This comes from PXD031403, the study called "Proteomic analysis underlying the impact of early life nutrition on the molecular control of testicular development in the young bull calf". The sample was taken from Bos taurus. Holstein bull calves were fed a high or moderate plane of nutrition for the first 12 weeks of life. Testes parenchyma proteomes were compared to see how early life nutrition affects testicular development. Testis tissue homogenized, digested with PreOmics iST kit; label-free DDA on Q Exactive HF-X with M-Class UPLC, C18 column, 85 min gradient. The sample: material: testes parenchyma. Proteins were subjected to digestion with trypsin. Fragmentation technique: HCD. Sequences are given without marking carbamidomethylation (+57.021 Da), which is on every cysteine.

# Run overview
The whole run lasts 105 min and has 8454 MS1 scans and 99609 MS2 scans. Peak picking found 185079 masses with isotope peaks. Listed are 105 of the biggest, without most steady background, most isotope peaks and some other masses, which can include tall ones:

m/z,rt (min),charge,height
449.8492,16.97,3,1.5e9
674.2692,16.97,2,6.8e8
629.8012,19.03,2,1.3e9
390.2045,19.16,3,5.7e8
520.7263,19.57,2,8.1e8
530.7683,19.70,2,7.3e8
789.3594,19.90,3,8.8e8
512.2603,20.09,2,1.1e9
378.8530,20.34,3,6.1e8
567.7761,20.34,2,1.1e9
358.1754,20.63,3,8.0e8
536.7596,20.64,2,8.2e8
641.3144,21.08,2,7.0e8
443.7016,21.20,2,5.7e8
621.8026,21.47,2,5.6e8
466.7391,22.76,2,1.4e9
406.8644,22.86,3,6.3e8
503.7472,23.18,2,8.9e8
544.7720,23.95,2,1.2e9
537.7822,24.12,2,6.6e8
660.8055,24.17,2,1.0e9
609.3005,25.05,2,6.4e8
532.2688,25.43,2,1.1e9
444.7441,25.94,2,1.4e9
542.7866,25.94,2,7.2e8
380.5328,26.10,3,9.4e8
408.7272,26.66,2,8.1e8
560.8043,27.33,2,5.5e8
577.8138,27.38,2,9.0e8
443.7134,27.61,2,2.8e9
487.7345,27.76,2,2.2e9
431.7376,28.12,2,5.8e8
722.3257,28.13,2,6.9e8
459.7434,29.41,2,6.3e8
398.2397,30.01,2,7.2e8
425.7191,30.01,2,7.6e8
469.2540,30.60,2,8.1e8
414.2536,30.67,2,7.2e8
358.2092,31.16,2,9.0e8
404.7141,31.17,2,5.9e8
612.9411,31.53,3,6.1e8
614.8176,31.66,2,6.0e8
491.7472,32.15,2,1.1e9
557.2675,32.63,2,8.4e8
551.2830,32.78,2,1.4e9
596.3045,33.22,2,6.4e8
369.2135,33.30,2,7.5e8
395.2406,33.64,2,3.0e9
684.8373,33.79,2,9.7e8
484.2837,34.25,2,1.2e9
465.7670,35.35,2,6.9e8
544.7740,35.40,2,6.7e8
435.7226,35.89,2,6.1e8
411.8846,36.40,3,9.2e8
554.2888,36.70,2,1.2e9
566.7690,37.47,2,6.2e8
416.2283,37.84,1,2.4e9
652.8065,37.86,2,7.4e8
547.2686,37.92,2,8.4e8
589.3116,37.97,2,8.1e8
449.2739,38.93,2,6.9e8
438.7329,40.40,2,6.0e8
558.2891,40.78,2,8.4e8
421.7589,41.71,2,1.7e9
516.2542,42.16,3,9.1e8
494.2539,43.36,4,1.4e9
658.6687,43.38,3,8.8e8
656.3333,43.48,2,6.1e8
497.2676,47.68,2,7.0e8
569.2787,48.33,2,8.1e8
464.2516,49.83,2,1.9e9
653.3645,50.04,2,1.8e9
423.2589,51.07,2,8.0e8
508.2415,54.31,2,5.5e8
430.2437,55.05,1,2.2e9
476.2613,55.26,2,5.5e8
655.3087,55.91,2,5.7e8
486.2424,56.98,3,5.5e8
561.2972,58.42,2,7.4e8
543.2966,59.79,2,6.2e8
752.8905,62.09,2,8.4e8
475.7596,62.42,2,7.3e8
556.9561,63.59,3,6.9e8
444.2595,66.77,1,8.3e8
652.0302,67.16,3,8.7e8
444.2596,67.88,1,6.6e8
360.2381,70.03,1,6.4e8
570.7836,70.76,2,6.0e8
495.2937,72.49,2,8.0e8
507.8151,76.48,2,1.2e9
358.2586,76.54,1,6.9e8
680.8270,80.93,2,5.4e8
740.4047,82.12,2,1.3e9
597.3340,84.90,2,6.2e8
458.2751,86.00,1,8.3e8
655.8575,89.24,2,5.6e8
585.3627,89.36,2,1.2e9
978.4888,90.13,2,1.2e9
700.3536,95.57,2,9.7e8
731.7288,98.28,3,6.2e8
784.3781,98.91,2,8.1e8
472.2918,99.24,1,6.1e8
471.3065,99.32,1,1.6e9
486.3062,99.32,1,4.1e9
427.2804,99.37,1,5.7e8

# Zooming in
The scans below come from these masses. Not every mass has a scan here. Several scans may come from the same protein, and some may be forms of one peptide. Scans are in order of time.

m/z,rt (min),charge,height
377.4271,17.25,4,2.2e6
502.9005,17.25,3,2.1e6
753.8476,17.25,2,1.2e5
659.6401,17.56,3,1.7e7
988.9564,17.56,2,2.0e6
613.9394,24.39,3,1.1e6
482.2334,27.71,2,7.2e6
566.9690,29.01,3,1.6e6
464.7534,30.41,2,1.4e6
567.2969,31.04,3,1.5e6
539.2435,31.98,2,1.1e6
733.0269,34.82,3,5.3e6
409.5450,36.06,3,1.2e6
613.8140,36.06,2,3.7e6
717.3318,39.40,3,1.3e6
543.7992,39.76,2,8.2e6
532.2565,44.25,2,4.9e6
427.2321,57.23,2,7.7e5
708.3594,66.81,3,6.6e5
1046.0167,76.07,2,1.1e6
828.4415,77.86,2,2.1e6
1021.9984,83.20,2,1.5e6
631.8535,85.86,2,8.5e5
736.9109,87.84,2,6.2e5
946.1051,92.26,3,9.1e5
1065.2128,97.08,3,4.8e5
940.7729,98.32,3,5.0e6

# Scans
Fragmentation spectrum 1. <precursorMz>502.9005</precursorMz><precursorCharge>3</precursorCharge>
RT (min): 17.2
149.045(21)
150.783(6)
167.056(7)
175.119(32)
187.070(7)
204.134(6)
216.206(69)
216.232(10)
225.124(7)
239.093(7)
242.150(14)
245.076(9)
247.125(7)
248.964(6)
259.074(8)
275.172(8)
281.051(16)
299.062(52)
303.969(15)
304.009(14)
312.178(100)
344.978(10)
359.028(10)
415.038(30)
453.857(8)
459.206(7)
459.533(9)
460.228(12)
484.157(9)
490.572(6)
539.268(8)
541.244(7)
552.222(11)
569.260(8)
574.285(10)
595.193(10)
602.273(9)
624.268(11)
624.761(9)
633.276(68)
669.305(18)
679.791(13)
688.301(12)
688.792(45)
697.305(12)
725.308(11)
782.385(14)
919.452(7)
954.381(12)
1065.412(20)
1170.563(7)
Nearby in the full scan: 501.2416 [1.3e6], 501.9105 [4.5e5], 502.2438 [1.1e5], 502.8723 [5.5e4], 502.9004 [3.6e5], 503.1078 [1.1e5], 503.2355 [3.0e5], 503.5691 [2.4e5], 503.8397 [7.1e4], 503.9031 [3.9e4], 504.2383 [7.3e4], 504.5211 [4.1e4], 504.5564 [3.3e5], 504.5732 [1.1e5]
Putative peptide: IQGCEHLQNDHR
Match confidence: confident, 99%
Source protein: Tensin 3 (TNS3, A0A3Q1MGZ2)
Matched peaks:
| m/z | ion |
|---|---|
| 175.12 | y1 |
| 312.18 | y2 |
| 541.24 | y4 |
| 669.31 | y5 |
| 782.39 | y6 |
| 919.45 | y7 |
| 460.23 | y7++ |
| 633.28 | y10++ |
| 697.31 | y11++ |
| 242.15 | b2 |
| 459.21 | b4 |
| 725.31 | b6 |
| 624.27 | y10-H2O++ |
| 624.76 | y10-NH3++ |
| 688.30 | y11-H2O++ |
| 688.79 | y11-NH3++ |
| 225.12 | b2-NH3 |
| 484.16 | int(GCEH) |

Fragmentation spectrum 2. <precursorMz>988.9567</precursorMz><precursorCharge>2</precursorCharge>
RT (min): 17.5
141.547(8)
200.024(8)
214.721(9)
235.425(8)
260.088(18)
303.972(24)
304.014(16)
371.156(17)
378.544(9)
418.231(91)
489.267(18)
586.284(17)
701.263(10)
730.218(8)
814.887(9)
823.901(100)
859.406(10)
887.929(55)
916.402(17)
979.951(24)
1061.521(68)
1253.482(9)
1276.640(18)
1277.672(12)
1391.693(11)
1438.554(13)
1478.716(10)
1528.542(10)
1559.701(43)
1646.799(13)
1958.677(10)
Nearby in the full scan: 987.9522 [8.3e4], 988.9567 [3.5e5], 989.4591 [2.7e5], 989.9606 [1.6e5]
Putative peptide: SDGAPASDSKPSSTEAAPSSK
Match confidence: fairly confident, 90%
Source protein: Brain acid soluble protein 1 (BASP1, P80724)
Matched peaks:
| m/z | ion |
|---|---|
| 418.23 | y4 |
| 489.27 | y5 |
| 1061.52 | y11 |
| 1276.64 | y13 |
| 1391.69 | y14 |
| 1478.72 | y15 |
| 1646.80 | y17 |
| 823.90 | y17++ |
| 859.41 | y18++ |
| 887.93 | y19++ |
| 260.09 | b3 |
| 701.26 | b8 |
| 916.40 | b10 |
| 1559.70 | b17 |
| 814.89 | y17-H2O++ |
| 979.95 | prec-H2O++ |
| 371.16 | int(PASD) |
| 586.28 | int(PASDSK) |

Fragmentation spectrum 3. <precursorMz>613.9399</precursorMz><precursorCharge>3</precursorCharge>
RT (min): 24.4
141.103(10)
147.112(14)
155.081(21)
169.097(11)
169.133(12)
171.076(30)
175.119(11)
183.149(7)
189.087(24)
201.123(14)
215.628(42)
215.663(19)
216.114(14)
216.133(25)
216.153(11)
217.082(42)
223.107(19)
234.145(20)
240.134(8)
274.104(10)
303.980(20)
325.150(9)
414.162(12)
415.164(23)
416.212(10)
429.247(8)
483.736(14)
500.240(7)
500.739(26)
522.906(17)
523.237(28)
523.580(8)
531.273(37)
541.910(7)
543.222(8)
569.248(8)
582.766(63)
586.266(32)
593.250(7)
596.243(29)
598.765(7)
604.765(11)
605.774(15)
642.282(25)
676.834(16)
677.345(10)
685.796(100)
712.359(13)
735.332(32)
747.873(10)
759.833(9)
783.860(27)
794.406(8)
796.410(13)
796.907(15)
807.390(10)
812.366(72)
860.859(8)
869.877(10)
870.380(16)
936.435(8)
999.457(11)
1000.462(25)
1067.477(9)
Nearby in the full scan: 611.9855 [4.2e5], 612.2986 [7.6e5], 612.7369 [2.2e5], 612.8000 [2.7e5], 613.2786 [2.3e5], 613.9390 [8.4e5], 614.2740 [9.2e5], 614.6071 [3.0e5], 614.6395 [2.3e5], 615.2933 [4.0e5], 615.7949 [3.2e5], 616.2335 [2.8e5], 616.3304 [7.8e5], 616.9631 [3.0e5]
Putative peptide: TDGPVSSEMESSRNESK
Match confidence: confident, 99%
Source protein: CTAGE family, member 5 (CTAGE5, Q0VCY9)
Matched peaks:
| m/z | ion |
|---|---|
| 147.11 | y1 |
| 234.15 | y2 |
| 807.39 | y7 |
| 936.44 | y8 |
| 1067.48 | y9 |
| 598.77 | y10++ |
| 642.28 | y11++ |
| 685.80 | y12++ |
| 735.33 | y13++ |
| 783.86 | y14++ |
| 522.91 | y14+++ |
| 812.37 | y15++ |
| 869.88 | y16++ |
| 217.08 | b2 |
| 274.10 | b3 |
| 216.13 | y2-H2O |
| 189.09 | a2 |
| 523.24 | y14+++ M+1 |
| 870.38 | y16++ M+1 |

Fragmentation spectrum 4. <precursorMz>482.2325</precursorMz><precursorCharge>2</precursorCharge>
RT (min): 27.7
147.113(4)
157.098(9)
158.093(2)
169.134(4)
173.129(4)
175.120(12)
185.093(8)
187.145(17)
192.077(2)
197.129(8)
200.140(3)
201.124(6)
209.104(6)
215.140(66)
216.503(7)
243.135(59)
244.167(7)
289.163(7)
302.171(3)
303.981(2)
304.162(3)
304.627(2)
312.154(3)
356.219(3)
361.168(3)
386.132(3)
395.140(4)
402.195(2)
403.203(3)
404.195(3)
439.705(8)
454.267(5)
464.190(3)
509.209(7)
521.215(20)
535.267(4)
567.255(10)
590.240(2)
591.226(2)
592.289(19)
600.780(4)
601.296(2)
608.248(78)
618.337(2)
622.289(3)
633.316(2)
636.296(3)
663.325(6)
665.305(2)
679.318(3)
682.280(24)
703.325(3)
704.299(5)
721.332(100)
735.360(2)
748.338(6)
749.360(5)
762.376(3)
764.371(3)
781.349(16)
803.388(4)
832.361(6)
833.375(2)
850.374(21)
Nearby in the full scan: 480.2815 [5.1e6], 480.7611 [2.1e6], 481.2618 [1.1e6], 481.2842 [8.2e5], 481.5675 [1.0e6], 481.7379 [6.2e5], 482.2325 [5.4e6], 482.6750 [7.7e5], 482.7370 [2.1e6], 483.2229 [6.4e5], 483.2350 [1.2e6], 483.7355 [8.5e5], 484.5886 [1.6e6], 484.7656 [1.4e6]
Putative peptide: LEISGCER
Match confidence: confident, 99%
Source protein: Methylated-DNA--protein-cysteine methyltransferase (MGMT, A0AAA9TBD1)
Matched peaks:
| m/z | ion |
|---|---|
| 175.12 | y1 |
| 304.16 | y2 |
| 464.19 | y3 |
| 521.22 | y4 |
| 608.25 | y5 |
| 304.63 | y5++ |
| 721.33 | y6 |
| 361.17 | y6++ |
| 850.37 | y7 |
| 243.14 | b2 |
| 356.22 | b3 |
| 158.09 | y1-NH3 |
| 590.24 | y5-H2O |
| 591.23 | y5-NH3 |
| 703.33 | y6-H2O |
| 704.30 | y6-NH3 |
| 832.36 | y7-H2O |
| 215.14 | a2 |
| 173.13 | int(IS-CO) |
| 201.12 | int(IS) |

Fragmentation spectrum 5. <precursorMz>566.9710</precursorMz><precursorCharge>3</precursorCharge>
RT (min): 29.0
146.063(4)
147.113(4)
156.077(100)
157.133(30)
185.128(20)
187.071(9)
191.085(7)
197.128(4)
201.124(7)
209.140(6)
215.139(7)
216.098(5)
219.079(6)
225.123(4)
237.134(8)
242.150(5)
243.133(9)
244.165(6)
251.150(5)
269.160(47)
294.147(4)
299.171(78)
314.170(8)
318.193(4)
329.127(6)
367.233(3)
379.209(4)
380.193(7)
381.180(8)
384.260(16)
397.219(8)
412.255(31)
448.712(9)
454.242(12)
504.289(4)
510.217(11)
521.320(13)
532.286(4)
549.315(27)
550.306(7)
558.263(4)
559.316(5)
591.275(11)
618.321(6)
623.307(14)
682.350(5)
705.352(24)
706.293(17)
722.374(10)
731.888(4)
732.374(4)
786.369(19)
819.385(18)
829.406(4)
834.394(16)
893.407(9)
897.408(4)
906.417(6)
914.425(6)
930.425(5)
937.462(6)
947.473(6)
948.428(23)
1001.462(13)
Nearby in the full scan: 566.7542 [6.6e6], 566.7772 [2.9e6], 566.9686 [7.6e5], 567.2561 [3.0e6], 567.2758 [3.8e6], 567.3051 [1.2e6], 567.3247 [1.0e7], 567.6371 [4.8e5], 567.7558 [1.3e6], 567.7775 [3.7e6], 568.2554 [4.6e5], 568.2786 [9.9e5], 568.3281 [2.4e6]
Putative peptide: HVVPAQVHVNGDTTPK
Match confidence: fairly confident, 90%
Source protein: Tensin 3 (TNS3, A0A3Q1MGZ2)
Matched peaks:
| m/z | ion |
|---|---|
| 147.11 | y1 |
| 244.17 | y2 |
| 618.32 | y6 |
| 682.35 | y13++ |
| 731.89 | y14++ |
| 237.13 | b2 |
| 504.29 | b5 |
| 318.19 | b3-H2O |
| 532.29 | b10-H2O++ |
| 209.14 | a2 |
Apparently also in the isolation window: MSQYLESM[Oxidation]K, 2+, precursor 566.75. Ions: b2 219.08, y2 294.15, y3 381.18, y5 623.31, y6 786.37, y7 914.43, y8 1001.46

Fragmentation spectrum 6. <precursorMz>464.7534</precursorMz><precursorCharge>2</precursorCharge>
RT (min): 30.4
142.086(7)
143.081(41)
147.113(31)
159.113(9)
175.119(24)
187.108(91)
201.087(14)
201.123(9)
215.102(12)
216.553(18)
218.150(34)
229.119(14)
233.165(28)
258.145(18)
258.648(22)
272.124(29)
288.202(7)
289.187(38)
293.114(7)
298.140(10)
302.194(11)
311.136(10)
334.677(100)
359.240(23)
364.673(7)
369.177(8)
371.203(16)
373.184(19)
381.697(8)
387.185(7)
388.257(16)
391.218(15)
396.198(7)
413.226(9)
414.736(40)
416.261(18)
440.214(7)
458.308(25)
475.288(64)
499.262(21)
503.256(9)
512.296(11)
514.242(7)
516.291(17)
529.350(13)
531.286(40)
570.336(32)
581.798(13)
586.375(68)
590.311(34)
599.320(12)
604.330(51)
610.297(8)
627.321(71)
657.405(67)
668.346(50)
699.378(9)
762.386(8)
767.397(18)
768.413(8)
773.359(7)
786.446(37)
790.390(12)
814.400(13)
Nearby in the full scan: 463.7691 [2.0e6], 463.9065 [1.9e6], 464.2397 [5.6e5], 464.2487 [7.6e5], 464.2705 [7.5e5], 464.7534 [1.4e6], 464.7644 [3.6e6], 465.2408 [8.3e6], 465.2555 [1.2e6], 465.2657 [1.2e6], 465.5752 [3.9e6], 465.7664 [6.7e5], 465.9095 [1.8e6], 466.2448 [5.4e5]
Putative peptide: FLHDQLR
Match confidence: confident, 99%
Source protein: Small glutamine-rich tetratricopeptide repeat-containing protein alpha (SGTA, Q32LM2)
Matched peaks:
| m/z | ion |
|---|---|
| 175.12 | y1 |
| 288.20 | y2 |
| 416.26 | y3 |
| 531.29 | y4 |
| 668.35 | y5 |
| 334.68 | y5++ |
| 391.22 | y6++ |
| 233.17 | a2 |
Apparently also in the isolation window: AAEAGAVALR, 2+, precursor 464.76. Ions: b2 143.08, b3 272.12, y3 359.24, y4 458.31, y7 657.41, y8 786.45

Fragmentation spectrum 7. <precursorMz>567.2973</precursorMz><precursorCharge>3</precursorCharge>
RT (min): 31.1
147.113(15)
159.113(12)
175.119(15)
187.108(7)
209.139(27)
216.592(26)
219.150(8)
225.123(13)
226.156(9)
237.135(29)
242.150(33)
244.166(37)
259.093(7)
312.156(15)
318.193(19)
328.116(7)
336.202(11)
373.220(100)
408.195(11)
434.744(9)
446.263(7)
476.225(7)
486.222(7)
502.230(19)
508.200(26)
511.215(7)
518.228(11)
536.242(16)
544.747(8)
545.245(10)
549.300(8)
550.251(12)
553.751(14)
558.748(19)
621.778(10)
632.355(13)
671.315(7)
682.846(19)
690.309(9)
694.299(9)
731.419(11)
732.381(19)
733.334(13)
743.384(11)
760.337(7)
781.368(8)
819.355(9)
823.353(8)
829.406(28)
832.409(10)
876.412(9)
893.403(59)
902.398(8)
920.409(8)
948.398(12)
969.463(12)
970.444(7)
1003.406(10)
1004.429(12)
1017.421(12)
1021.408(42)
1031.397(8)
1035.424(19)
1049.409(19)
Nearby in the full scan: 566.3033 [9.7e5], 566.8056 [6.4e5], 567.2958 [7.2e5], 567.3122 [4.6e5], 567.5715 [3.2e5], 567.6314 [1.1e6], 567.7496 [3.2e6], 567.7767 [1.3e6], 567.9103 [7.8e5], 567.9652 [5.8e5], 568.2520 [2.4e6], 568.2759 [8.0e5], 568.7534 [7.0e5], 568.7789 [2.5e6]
Against scan 5, the neutral mass is about 0.98 Da heavier. Shared peaks include scan 5's b2, y1 and y2. Shifted by that mass, divided by the ion's charge: scan 5's y13++ to 682.85, y14++ to 732.38.
Putative peptide: HVVPAQVHVN[Deamidated]GDTTPK
Match confidence: fairly confident, 95%
Source protein: Tensin 3 (TNS3, A0A3Q1MGZ2)
Matched peaks:
| m/z | ion |
|---|---|
| 147.11 | y1 |
| 244.17 | y2 |
| 446.26 | y4 |
| 733.33 | y7 |
| 832.41 | y8 |
| 969.46 | y9 |
| 682.85 | y13++ |
| 732.38 | y14++ |
| 237.14 | b2 |
| 336.20 | b3 |
| 632.36 | b6 |
| 731.42 | b7 |
| 434.74 | b8++ |
| 226.16 | y2-H2O |
| 408.20 | y8-NH3++ |
| 476.23 | y9-H2O++ |
| 318.19 | b3-H2O |
| 209.14 | a2 |

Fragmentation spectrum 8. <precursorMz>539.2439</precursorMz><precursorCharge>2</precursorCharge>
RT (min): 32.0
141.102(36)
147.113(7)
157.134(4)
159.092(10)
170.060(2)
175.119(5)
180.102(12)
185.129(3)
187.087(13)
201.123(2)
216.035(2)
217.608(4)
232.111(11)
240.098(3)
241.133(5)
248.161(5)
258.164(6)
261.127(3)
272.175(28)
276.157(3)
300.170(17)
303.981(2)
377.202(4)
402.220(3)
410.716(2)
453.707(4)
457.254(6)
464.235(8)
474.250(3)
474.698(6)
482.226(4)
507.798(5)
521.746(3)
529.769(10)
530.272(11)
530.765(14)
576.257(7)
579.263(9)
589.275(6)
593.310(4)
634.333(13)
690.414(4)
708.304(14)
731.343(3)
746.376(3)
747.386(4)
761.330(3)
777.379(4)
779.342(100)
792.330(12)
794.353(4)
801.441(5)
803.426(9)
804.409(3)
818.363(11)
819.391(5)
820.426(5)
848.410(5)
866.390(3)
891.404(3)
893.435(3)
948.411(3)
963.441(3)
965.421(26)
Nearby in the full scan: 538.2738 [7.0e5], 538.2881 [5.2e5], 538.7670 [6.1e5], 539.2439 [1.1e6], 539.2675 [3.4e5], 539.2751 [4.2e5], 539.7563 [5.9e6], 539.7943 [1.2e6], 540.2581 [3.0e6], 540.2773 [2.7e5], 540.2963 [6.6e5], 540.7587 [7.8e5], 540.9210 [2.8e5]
Putative peptide: WVTDGPCSR
Match confidence: fairly confident, 90%
Source protein: Tensin 3 (TNS3, A0A3Q1MGZ2)
Matched peaks:
| m/z | ion |
|---|---|
| 175.12 | y1 |
| 576.26 | y5 |
| 792.33 | y7 |
| 891.40 | y8 |
| 258.16 | a2 |
| 159.09 | immonium W |

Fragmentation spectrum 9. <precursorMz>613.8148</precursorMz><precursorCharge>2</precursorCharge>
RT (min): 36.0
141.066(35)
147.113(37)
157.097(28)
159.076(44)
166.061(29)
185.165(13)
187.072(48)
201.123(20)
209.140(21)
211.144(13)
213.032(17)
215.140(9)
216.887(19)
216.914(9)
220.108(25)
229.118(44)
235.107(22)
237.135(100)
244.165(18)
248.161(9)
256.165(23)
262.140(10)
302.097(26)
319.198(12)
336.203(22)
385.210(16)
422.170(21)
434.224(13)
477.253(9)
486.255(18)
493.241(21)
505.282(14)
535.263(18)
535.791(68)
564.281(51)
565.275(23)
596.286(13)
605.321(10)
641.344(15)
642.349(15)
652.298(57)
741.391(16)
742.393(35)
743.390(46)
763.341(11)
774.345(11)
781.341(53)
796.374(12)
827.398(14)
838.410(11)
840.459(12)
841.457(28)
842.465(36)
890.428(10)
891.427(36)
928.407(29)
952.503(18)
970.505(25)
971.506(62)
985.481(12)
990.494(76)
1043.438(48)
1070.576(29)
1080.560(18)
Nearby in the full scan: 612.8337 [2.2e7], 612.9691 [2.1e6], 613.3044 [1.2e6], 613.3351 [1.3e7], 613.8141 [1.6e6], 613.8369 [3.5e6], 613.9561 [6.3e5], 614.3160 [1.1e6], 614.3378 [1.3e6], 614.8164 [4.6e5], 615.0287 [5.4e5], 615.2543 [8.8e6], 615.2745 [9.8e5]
Putative peptide: VHVEQVLCDK
Match confidence: confident, 99%
Source protein: CTAGE family, member 5 (CTAGE5, Q0VCY9)
Matched peaks:
| m/z | ion |
|---|---|
| 147.11 | y1 |
| 262.14 | y2 |
| 422.17 | y3 |
| 891.43 | y7 |
| 990.49 | y8 |
| 564.28 | y9++ |
| 237.14 | b2 |
| 336.20 | b3 |
| 209.14 | a2 |
Apparently also in the isolation window: GVVEVTHDLQK, 2+, precursor 612.83. Ions: b2 157.10, b3 256.17, b4 385.21, y6 741.39, y7 840.46

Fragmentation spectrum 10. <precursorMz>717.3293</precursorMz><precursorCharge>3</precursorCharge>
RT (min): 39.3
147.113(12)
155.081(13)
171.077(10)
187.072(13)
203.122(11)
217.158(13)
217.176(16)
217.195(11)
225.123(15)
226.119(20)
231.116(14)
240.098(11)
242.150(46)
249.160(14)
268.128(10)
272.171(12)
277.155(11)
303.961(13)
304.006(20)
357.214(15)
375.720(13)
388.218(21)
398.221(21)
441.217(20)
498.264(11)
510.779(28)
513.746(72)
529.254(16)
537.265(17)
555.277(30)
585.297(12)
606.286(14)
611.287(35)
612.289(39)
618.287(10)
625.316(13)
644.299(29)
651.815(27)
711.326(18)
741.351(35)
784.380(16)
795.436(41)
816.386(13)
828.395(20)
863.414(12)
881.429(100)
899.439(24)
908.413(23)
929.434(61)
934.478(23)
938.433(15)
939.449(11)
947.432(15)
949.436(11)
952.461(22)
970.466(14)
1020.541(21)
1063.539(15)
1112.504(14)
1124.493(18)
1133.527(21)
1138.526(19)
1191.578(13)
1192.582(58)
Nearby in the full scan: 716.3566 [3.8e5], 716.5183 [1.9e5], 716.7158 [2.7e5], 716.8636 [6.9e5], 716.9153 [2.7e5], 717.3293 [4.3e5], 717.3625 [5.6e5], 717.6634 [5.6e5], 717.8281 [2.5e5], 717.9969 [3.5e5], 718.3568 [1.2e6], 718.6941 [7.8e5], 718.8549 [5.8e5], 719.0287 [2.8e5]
Putative peptide: QQQM[Oxidation]VAAHQYSFAPDGEAR
Match confidence: tentative, 60%
Source protein: Tensin 3 (TNS3, A0A3Q1MGZ2), if the peptide is right
Matched peaks:
| m/z | ion |
|---|---|
| 644.30 | y6 |
| 949.44 | y9 |
| 1112.50 | y10 |
| 947.43 | y17++ |
| 938.43 | y17-H2O++ |
| 240.10 | b2-NH3 |
| 711.33 | prec-H2O+++ |

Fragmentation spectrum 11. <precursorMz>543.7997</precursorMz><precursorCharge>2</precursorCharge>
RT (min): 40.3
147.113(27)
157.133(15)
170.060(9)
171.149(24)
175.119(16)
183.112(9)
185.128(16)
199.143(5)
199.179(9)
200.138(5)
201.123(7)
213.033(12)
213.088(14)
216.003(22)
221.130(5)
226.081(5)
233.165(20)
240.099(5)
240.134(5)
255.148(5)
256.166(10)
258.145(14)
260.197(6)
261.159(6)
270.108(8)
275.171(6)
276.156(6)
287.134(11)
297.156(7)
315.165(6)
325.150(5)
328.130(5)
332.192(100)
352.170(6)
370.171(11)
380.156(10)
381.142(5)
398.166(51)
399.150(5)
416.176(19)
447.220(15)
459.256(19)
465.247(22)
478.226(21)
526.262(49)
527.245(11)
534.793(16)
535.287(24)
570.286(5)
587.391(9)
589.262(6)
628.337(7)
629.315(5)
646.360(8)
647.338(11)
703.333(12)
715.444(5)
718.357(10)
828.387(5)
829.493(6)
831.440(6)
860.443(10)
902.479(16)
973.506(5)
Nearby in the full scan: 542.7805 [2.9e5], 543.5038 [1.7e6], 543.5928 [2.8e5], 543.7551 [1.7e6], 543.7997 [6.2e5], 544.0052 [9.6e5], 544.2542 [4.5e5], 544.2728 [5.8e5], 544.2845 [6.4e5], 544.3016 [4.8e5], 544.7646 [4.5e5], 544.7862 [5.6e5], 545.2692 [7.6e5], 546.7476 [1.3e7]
Putative peptide: LAALMQPSQK
Match confidence: fairly confident, 90%
Source protein: Tensin 3 (TNS3, A0A3Q1MGZ2)
Matched peaks:
| m/z | ion |
|---|---|
| 147.11 | y1 |
| 275.17 | y2 |
| 459.26 | y4 |
| 718.36 | y6 |
| 831.44 | y7 |
| 902.48 | y8 |
| 973.51 | y9 |
| 185.13 | b2 |
| 256.17 | b3 |
| 258.15 | y2-NH3 |
| 570.29 | y5-NH3 |
| 157.13 | a2 |
| 534.79 | prec-H2O++ |
| 535.29 | prec-NH3++ |

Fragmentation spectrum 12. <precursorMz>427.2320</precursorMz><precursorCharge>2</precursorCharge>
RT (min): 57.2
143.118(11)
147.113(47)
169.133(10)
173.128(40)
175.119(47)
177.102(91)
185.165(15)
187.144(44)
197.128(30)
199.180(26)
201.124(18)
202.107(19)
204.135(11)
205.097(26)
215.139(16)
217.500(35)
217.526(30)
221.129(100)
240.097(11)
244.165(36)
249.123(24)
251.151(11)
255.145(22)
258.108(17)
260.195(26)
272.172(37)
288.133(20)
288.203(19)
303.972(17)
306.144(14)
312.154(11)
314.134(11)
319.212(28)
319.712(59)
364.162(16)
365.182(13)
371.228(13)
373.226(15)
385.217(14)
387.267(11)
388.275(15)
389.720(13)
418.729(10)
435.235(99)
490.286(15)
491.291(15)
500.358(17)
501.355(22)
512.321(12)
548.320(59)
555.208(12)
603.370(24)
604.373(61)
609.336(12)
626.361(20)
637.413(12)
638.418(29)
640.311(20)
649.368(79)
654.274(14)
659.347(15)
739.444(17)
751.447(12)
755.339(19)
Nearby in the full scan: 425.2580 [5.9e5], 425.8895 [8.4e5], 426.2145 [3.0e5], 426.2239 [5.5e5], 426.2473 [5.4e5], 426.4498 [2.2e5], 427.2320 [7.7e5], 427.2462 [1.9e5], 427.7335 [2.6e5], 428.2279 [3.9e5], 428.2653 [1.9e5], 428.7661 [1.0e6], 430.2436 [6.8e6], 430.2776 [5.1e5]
Putative peptide: GFTLYPR
Match confidence: confident, 99%
Source protein: FYVE, RhoGEF and PH domain containing 5 (FGD5, F1MUW3)
Matched peaks:
| m/z | ion |
|---|---|
| 175.12 | y1 |
| 272.17 | y2 |
| 435.24 | y3 |
| 548.32 | y4 |
| 649.37 | y5 |
| 205.10 | b2 |
| 306.14 | b3 |
| 255.15 | y2-NH3 |
| 389.72 | y6-H2O++ |
| 288.13 | b3-H2O |
| 177.10 | a2 |

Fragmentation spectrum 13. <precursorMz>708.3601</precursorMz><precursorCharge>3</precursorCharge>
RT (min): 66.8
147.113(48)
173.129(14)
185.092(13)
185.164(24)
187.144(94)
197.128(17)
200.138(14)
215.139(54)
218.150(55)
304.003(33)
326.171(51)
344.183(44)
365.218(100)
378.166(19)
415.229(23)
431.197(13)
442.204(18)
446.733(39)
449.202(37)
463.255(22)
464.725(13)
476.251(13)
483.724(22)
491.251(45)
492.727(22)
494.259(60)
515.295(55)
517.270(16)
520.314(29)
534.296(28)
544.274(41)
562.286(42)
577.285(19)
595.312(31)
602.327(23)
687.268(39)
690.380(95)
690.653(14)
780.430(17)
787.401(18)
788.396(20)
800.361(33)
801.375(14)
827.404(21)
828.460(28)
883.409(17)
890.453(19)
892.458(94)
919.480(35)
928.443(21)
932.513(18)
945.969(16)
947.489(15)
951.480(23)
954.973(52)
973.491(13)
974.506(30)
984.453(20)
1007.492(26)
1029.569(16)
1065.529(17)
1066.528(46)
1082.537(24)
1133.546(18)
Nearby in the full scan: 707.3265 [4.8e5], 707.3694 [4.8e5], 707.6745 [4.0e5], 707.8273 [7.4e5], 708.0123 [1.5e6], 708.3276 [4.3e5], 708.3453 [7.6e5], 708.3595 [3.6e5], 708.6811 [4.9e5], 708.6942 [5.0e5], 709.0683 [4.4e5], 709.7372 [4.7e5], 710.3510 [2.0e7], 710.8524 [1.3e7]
Putative peptide: TLEGERNQIYTQLSEVDK
Match confidence: fairly confident, 90%
Source protein: CTAGE family, member 5 (CTAGE5, Q0VCY9)
Matched peaks:
| m/z | ion |
|---|---|
| 147.11 | y1 |
| 577.29 | y5 |
| 690.38 | y6 |
| 919.48 | y8 |
| 1082.54 | y9 |
| 890.45 | y15++ |
| 954.97 | y16++ |
| 215.14 | b2 |
| 344.18 | b3 |
| 928.44 | b8 |
| 464.73 | b8++ |
| 1065.53 | y9-NH3 |
| 788.40 | y13-H2O++ |
| 945.97 | y16-H2O++ |
| 197.13 | b2-H2O |
| 326.17 | b3-H2O |
| 187.14 | a2 |

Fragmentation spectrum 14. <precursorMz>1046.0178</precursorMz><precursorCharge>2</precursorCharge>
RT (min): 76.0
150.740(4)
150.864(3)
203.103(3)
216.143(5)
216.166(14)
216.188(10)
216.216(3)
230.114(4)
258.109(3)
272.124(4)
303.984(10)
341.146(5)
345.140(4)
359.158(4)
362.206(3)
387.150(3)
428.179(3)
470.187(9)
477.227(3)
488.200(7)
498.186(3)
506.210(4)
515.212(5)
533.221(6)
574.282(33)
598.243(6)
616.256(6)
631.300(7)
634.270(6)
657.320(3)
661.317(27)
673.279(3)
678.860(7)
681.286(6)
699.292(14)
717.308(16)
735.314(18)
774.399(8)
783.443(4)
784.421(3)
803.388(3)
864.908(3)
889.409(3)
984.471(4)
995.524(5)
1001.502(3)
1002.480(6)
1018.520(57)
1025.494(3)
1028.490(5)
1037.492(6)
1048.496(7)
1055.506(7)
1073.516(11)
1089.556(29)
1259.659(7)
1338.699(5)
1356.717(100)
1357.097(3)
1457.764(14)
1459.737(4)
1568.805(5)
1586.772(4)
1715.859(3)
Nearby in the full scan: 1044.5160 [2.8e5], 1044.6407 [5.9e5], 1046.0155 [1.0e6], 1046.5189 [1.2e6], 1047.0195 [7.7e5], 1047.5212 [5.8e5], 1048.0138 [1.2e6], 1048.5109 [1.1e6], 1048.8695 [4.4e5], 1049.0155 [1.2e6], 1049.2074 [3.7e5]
Putative peptide: TTSSEQTPGLAPFLSPDNTK
Match confidence: confident, 99%
Source protein: Tensin 3 (TNS3, A0A3Q1MGZ2)
Matched peaks:
| m/z | ion |
|---|---|
| 362.21 | y3 |
| 477.23 | y4 |
| 574.28 | y5 |
| 661.32 | y6 |
| 774.40 | y7 |
| 1018.52 | y9 |
| 1089.56 | y10 |
| 1259.66 | y12 |
| 1356.72 | y13 |
| 678.86 | y13++ |
| 1457.76 | y14 |
| 203.10 | b2 |
| 506.21 | b5 |
| 634.27 | b6 |
| 735.31 | b7 |
| 1002.48 | b10 |
| 1073.52 | b11 |
| 1001.50 | y9-NH3 |
| 1338.70 | y13-H2O |
| 1568.81 | y15-NH3 |
| 784.42 | y15-H2O++ |
| 272.12 | b3-H2O |
| 359.16 | b4-H2O |
| 488.20 | b5-H2O |
| 616.26 | b6-H2O |
| 717.31 | b7-H2O |
| 984.47 | b10-H2O |
| 1055.51 | b11-H2O |
| 1037.49 | prec-NH3++ |
| 230.11 | int(QT) |
| 258.11 | int(EQ) |
| 345.14 | int(SEQ) |
| 428.18 | int(PDNT) |
| 657.32 | int(PFLSPD) |

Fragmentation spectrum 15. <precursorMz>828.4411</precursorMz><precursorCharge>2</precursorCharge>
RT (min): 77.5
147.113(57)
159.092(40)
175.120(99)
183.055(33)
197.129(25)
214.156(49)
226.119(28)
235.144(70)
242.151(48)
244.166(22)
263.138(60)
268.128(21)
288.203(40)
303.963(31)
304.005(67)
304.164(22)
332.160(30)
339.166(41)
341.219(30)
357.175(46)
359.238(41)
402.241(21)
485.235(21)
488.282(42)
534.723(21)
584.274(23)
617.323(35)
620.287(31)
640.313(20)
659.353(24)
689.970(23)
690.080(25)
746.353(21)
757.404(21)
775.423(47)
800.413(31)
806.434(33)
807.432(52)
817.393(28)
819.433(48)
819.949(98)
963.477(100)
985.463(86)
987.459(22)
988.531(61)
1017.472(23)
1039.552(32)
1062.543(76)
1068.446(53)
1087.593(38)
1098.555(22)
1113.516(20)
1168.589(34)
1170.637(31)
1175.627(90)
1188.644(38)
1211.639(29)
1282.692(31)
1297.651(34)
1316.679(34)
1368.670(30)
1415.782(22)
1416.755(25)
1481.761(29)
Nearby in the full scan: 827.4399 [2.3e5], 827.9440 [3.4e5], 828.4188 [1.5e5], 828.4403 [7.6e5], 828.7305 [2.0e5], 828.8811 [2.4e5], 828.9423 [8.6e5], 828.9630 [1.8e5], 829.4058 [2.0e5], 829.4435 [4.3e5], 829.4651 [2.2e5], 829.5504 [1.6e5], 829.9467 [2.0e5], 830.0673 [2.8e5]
Putative peptide: [Acetyl]-AATAAGVGRLEEEALR
Match confidence: confident, 99%
Source protein: Coiled-coil domain containing 12 (CCDC12, Q148D1)
Matched peaks:
| m/z | ion |
|---|---|
| 175.12 | y1 |
| 288.20 | y2 |
| 359.24 | y3 |
| 488.28 | y4 |
| 617.32 | y5 |
| 746.35 | y6 |
| 357.18 | b4 |
| 485.24 | b6 |
| 1039.55 | b11 |
| 1168.59 | b12 |
| 1297.65 | b13 |
| 1368.67 | b14 |
| 1481.76 | b15 |
| 1211.64 | y11-NH3 |
| 1282.69 | y12-NH3 |
| 268.13 | b3-H2O |
| 339.17 | b4-H2O |
| 640.31 | b13-H2O++ |
| 819.43 | prec-H2O++ |

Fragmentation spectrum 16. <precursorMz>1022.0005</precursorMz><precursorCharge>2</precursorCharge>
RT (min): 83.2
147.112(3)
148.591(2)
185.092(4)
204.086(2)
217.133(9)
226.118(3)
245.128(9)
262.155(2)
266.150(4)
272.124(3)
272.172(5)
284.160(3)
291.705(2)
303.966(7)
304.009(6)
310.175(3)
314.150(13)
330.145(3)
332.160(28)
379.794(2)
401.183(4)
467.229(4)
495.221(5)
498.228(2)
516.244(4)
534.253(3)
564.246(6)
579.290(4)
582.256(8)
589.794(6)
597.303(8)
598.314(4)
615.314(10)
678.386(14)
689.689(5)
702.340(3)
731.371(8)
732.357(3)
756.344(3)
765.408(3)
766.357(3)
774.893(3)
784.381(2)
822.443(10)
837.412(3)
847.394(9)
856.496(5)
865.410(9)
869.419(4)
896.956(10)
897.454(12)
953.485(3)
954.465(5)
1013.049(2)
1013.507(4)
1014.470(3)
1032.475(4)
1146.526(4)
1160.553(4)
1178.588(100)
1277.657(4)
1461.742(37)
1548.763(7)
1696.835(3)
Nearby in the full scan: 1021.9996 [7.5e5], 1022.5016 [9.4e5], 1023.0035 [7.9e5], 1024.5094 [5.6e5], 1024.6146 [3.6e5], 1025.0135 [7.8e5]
Putative peptide: YSPFSPSVPQMGSPSALYK
Match confidence: confident, 99%
Source protein: Tensin 3 (TNS3, A0A3Q1MGZ2)
Matched peaks:
| m/z | ion |
|---|---|
| 147.11 | y1 |
| 310.18 | y2 |
| 678.39 | y6 |
| 765.41 | y7 |
| 822.44 | y8 |
| 953.49 | y9 |
| 1178.59 | y11 |
| 589.79 | y11++ |
| 1277.66 | y12 |
| 1461.74 | y14 |
| 731.37 | y14++ |
| 1548.76 | y15 |
| 774.89 | y15++ |
| 896.96 | y17++ |
| 495.22 | b4 |
| 582.26 | b5 |
| 865.41 | b8 |
| 330.15 | b3-H2O |
| 564.25 | b5-H2O |
| 847.39 | b8-H2O |
| 467.23 | a4 |
| 837.41 | a8 |
| 185.09 | int(SP) |
| 217.13 | int(PF-CO) |
| 226.12 | int(PQ) |
| 245.13 | int(PF) |
| 266.15 | int(PSV-H2O) |
| 272.12 | int(SPS) |
| 284.16 | int(PSV) |
| 314.15 | int(SPF-H2O) |
| 332.16 | int(SPF) |
| 516.24 | int(PFSPS) |
| 615.31 | int(PFSPSV) |
| 897.45 | y17++ M+1 |

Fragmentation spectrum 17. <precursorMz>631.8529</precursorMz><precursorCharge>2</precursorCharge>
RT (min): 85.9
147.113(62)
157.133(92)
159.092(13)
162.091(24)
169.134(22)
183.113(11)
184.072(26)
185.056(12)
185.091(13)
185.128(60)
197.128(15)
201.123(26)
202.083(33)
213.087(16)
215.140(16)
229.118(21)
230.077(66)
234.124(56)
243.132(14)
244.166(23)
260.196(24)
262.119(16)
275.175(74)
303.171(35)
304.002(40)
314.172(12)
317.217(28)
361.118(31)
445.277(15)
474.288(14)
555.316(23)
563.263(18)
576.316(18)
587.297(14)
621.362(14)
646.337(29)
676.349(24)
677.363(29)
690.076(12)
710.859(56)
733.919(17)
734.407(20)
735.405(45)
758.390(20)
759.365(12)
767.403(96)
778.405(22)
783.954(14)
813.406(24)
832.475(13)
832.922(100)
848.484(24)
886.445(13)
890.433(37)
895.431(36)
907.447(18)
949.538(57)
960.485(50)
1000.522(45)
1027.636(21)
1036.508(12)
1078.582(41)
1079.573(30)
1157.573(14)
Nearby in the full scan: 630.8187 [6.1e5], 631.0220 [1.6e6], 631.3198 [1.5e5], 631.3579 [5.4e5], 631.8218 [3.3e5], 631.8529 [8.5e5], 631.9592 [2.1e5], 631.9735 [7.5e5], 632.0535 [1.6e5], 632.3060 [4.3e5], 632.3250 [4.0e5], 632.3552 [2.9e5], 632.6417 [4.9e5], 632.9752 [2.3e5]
Putative peptide: ALETLNFDVIK
Match confidence: confident, 99%
Source protein: RRM domain-containing protein (LOC784438, A0AAA9SS33)
Matched peaks:
| m/z | ion |
|---|---|
| 147.11 | y1 |
| 260.20 | y2 |
| 474.29 | y4 |
| 621.36 | y5 |
| 735.41 | y6 |
| 848.48 | y7 |
| 949.54 | y8 |
| 1078.58 | y9 |
| 185.13 | b2 |
| 314.17 | b3 |
| 157.13 | a2 |
Apparently also in the isolation window: NDMLERVEETTMQGLK, 3+, precursor 631.97. Ions: b2 230.08, y3 317.22, b3 361.12, y4 445.28, y5 576.32, y6 677.36

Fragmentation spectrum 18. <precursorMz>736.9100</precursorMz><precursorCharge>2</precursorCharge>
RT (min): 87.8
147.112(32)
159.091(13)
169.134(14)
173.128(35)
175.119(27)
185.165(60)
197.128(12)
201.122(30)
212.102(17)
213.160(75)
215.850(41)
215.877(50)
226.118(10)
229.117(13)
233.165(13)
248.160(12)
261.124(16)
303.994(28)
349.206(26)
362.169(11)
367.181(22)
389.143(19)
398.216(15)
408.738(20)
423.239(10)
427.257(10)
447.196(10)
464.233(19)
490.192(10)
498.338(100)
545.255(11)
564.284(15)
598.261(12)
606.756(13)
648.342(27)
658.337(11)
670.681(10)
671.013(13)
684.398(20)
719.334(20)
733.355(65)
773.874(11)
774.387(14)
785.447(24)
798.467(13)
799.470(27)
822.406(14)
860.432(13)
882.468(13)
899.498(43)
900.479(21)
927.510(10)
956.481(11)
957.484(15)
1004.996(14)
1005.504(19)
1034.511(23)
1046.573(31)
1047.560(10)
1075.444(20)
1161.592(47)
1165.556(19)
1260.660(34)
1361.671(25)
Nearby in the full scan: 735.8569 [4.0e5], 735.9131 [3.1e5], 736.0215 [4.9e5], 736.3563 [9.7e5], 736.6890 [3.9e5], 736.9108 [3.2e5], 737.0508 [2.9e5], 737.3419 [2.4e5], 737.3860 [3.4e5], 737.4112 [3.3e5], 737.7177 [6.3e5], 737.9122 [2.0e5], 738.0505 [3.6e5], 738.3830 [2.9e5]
Putative peptide: VIVDFNTADPLIR
Match confidence: confident, 99%
Source protein: Tensin 3 (TNS3, A0A3Q1MGZ2)
Matched peaks:
| m/z | ion |
|---|---|
| 175.12 | y1 |
| 498.34 | y4 |
| 684.40 | y6 |
| 785.45 | y7 |
| 899.50 | y8 |
| 1046.57 | y9 |
| 1161.59 | y10 |
| 1260.66 | y11 |
| 213.16 | b2 |
| 427.26 | b4 |
| 882.47 | y8-NH3 |
| 957.48 | b9-H2O |
| 185.17 | a2 |
| 362.17 | int(VDF) |

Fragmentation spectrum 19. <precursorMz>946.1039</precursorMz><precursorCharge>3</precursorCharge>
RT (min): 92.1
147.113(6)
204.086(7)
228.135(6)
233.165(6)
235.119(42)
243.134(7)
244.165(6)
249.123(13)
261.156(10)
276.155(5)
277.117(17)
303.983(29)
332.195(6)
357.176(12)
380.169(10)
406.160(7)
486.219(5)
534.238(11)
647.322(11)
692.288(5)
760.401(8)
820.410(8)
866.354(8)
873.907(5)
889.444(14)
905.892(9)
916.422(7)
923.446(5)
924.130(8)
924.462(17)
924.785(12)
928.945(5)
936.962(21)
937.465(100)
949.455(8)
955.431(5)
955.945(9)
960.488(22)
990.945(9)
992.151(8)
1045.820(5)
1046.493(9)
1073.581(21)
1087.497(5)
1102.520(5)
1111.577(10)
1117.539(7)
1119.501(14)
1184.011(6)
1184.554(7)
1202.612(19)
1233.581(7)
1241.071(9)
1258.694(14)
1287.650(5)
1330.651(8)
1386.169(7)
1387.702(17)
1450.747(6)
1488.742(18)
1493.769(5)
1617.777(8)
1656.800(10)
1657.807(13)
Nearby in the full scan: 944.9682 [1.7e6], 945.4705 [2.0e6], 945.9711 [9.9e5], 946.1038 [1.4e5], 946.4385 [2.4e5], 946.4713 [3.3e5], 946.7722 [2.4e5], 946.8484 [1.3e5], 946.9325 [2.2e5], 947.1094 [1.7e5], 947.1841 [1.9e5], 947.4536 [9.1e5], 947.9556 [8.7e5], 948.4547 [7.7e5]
Putative peptide: IGGELEEQAVM[Oxidation]LDDFSHELESTQSR
Match confidence: fairly confident, 90%
Source protein: STX6 protein (STX6, A2VE18)
Matched peaks:
| m/z | ion |
|---|---|
| 820.41 | y7 |
| 949.46 | y8 |
| 905.89 | y15++ |
| 955.43 | y16++ |
| 990.95 | y17++ |
| 1119.50 | y19++ |
| 1184.01 | y20++ |
| 228.14 | b3 |
| 357.18 | b4 |
| 1087.50 | y19-CH4SO++ |

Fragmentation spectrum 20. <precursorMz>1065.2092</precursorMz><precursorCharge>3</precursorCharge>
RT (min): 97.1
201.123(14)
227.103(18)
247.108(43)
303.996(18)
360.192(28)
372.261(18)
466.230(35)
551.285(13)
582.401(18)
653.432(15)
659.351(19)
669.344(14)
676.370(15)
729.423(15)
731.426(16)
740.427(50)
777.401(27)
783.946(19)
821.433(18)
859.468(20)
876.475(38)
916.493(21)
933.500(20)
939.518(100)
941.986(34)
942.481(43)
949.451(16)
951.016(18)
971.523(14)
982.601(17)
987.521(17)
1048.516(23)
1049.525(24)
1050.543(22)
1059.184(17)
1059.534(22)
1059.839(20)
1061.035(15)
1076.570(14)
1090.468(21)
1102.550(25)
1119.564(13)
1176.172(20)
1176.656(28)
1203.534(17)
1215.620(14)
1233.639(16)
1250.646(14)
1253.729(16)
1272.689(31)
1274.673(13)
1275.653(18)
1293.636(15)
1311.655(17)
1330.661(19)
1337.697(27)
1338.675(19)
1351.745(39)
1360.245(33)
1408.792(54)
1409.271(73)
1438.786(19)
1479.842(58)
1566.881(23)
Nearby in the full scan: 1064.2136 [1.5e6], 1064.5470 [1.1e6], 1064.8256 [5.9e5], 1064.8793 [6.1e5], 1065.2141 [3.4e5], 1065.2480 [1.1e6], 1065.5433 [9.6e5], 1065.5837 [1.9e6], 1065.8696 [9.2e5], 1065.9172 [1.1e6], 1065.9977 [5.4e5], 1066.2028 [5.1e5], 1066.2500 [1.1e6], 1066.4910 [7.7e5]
Putative peptide: VVNGAGPELGTDLSPGSPTLDIDQSIEQLNR picked at isotope +1
Match confidence: leaning, 70%
Other contenders: VVN[Deamidated]GAGPELGTDLSPGSPTLDIDQSIEQLNR (doubtful, 20%)
The extra dalton could be deamidation or an isotope peak.
Source protein: Tensin 3 (TNS3, A0A3Q1MGZ2)
Matched peaks (first sequence):
| m/z | ion |
|---|---|
| 659.35 | y5 |
| 859.47 | y7 |
| 987.52 | y8 |
| 1102.55 | y9 |
| 1215.62 | y10 |
| 1330.66 | y11 |
| 821.43 | y14++ |
| 941.99 | y17++ |
| 876.48 | b10-H2O |
| 1293.64 | b14-NH3 |
| 1059.18 | prec-NH3+++ |
| 942.48 | y17++ M+1 |

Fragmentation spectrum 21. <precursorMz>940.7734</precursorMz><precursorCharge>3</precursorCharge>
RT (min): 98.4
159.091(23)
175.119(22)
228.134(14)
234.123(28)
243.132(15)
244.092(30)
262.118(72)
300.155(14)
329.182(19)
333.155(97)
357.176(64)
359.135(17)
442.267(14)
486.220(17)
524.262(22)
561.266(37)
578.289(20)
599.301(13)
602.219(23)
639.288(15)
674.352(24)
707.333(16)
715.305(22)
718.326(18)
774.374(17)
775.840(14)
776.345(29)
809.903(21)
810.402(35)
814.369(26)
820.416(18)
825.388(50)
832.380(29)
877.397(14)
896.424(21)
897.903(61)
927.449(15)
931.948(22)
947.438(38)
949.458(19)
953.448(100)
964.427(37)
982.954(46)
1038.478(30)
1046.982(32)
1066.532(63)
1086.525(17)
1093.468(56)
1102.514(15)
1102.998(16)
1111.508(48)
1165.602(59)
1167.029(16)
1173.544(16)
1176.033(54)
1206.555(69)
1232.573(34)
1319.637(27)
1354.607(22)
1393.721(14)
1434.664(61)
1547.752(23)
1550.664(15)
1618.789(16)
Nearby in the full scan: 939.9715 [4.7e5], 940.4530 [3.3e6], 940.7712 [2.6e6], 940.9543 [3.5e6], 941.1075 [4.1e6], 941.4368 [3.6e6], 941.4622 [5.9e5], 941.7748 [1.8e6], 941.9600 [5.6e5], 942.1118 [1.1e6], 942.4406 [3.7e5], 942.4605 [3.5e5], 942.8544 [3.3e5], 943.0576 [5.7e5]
Relative to scan 19, the neutral mass is about 15.99 Da lighter. Shared peaks include that scan's b3, b4, y7 and y8. Moved by the same mass, divided by the ion's charge: that scan's y15++ to 897.90, y16++ to 947.44, y17++ to 982.95, y19++ to 1111.51, y20++ to 1176.03.
Putative peptide: IGGELEEQAVMLDDFSHELESTQSR
Match confidence: confident, 99%
Source protein: STX6 protein (STX6, A2VE18)
Matched peaks:
| m/z | ion |
|---|---|
| 175.12 | y1 |
| 578.29 | y5 |
| 707.33 | y6 |
| 820.42 | y7 |
| 949.46 | y8 |
| 1086.53 | y9 |
| 1173.54 | y10 |
| 718.33 | y12++ |
| 1550.66 | y13 |
| 775.84 | y13++ |
| 832.38 | y14++ |
| 897.90 | y15++ |
| 947.44 | y16++ |
| 982.95 | y17++ |
| 1046.98 | y18++ |
| 1111.51 | y19++ |
| 1176.03 | y20++ |
| 1232.57 | y21++ |
| 228.13 | b3 |
| 357.18 | b4 |
| 599.30 | b6 |
| 927.45 | b9 |
| 561.27 | y5-NH3 |
| 1038.48 | y18-NH3++ |
| 1103.00 | y19-NH3++ |
| 1167.03 | y20-H2O++ |
| 329.18 | a4 |
| 244.09 | int(GGE) |
| 300.16 | int(GEL) |

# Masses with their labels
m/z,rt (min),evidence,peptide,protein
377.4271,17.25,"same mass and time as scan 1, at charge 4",IQGCEHLQNDHR,TNS3
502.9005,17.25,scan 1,IQGCEHLQNDHR,TNS3
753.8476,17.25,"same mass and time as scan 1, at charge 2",IQGCEHLQNDHR,TNS3
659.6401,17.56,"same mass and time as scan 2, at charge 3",SDGAPASDSKPSSTEAAPSSK,BASP1
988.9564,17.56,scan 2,SDGAPASDSKPSSTEAAPSSK,BASP1
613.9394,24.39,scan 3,TDGPVSSEMESSRNESK,CTAGE5
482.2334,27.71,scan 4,LEISGCER,MGMT
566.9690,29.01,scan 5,HVVPAQVHVNGDTTPK,TNS3
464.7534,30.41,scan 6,FLHDQLR,SGTA
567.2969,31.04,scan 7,HVVPAQVHVN[Deamidated]GDTTPK,TNS3
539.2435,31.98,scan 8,WVTDGPCSR,TNS3
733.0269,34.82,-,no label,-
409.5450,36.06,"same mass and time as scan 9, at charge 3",VHVEQVLCDK,CTAGE5
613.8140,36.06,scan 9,VHVEQVLCDK,CTAGE5
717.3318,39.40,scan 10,QQQM[Oxidation]VAAHQYSFAPDGEAR (uncertain),"TNS3, if the peptide is right"
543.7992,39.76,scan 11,LAALMQPSQK,TNS3
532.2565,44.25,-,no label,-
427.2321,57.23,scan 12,GFTLYPR,FGD5
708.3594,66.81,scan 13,TLEGERNQIYTQLSEVDK,CTAGE5
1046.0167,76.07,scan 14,TTSSEQTPGLAPFLSPDNTK,TNS3
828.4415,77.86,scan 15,[Acetyl]-AATAAGVGRLEEEALR,CCDC12
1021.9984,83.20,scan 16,YSPFSPSVPQMGSPSALYK,TNS3
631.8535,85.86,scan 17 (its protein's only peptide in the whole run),ALETLNFDVIK,RRM domain-containing protein (A0AAA9SS33) (rests on one peptide)
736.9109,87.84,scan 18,VIVDFNTADPLIR,TNS3
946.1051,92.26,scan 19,IGGELEEQAVM[Oxidation]LDDFSHELESTQSR,STX6
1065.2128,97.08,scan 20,VVNGAGPELGTDLSPGSPTLDIDQSIEQLNR picked at isotope +1 (uncertain),TNS3
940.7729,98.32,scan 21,IGGELEEQAVMLDDFSHELESTQSR,STX6

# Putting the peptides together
- Scans 1, 5, 7, 8, 11, 14, 16, 18 and 20: 8 peptides of Tensin 3 (TNS3, A0A3Q1MGZ2). These scans cover residues 379-388, 536-560, 687-702, 906-936, 1027-1046, 1096-1114 and 1613-1621 of its 1668 residues. Scan 10 may belong here too.
- Scans 3, 9 and 13: 3 peptides of CTAGE family, member 5 (CTAGE5, Q0VCY9). These scans cover residues 257-266, 334-351 and 657-673 of its 810 residues.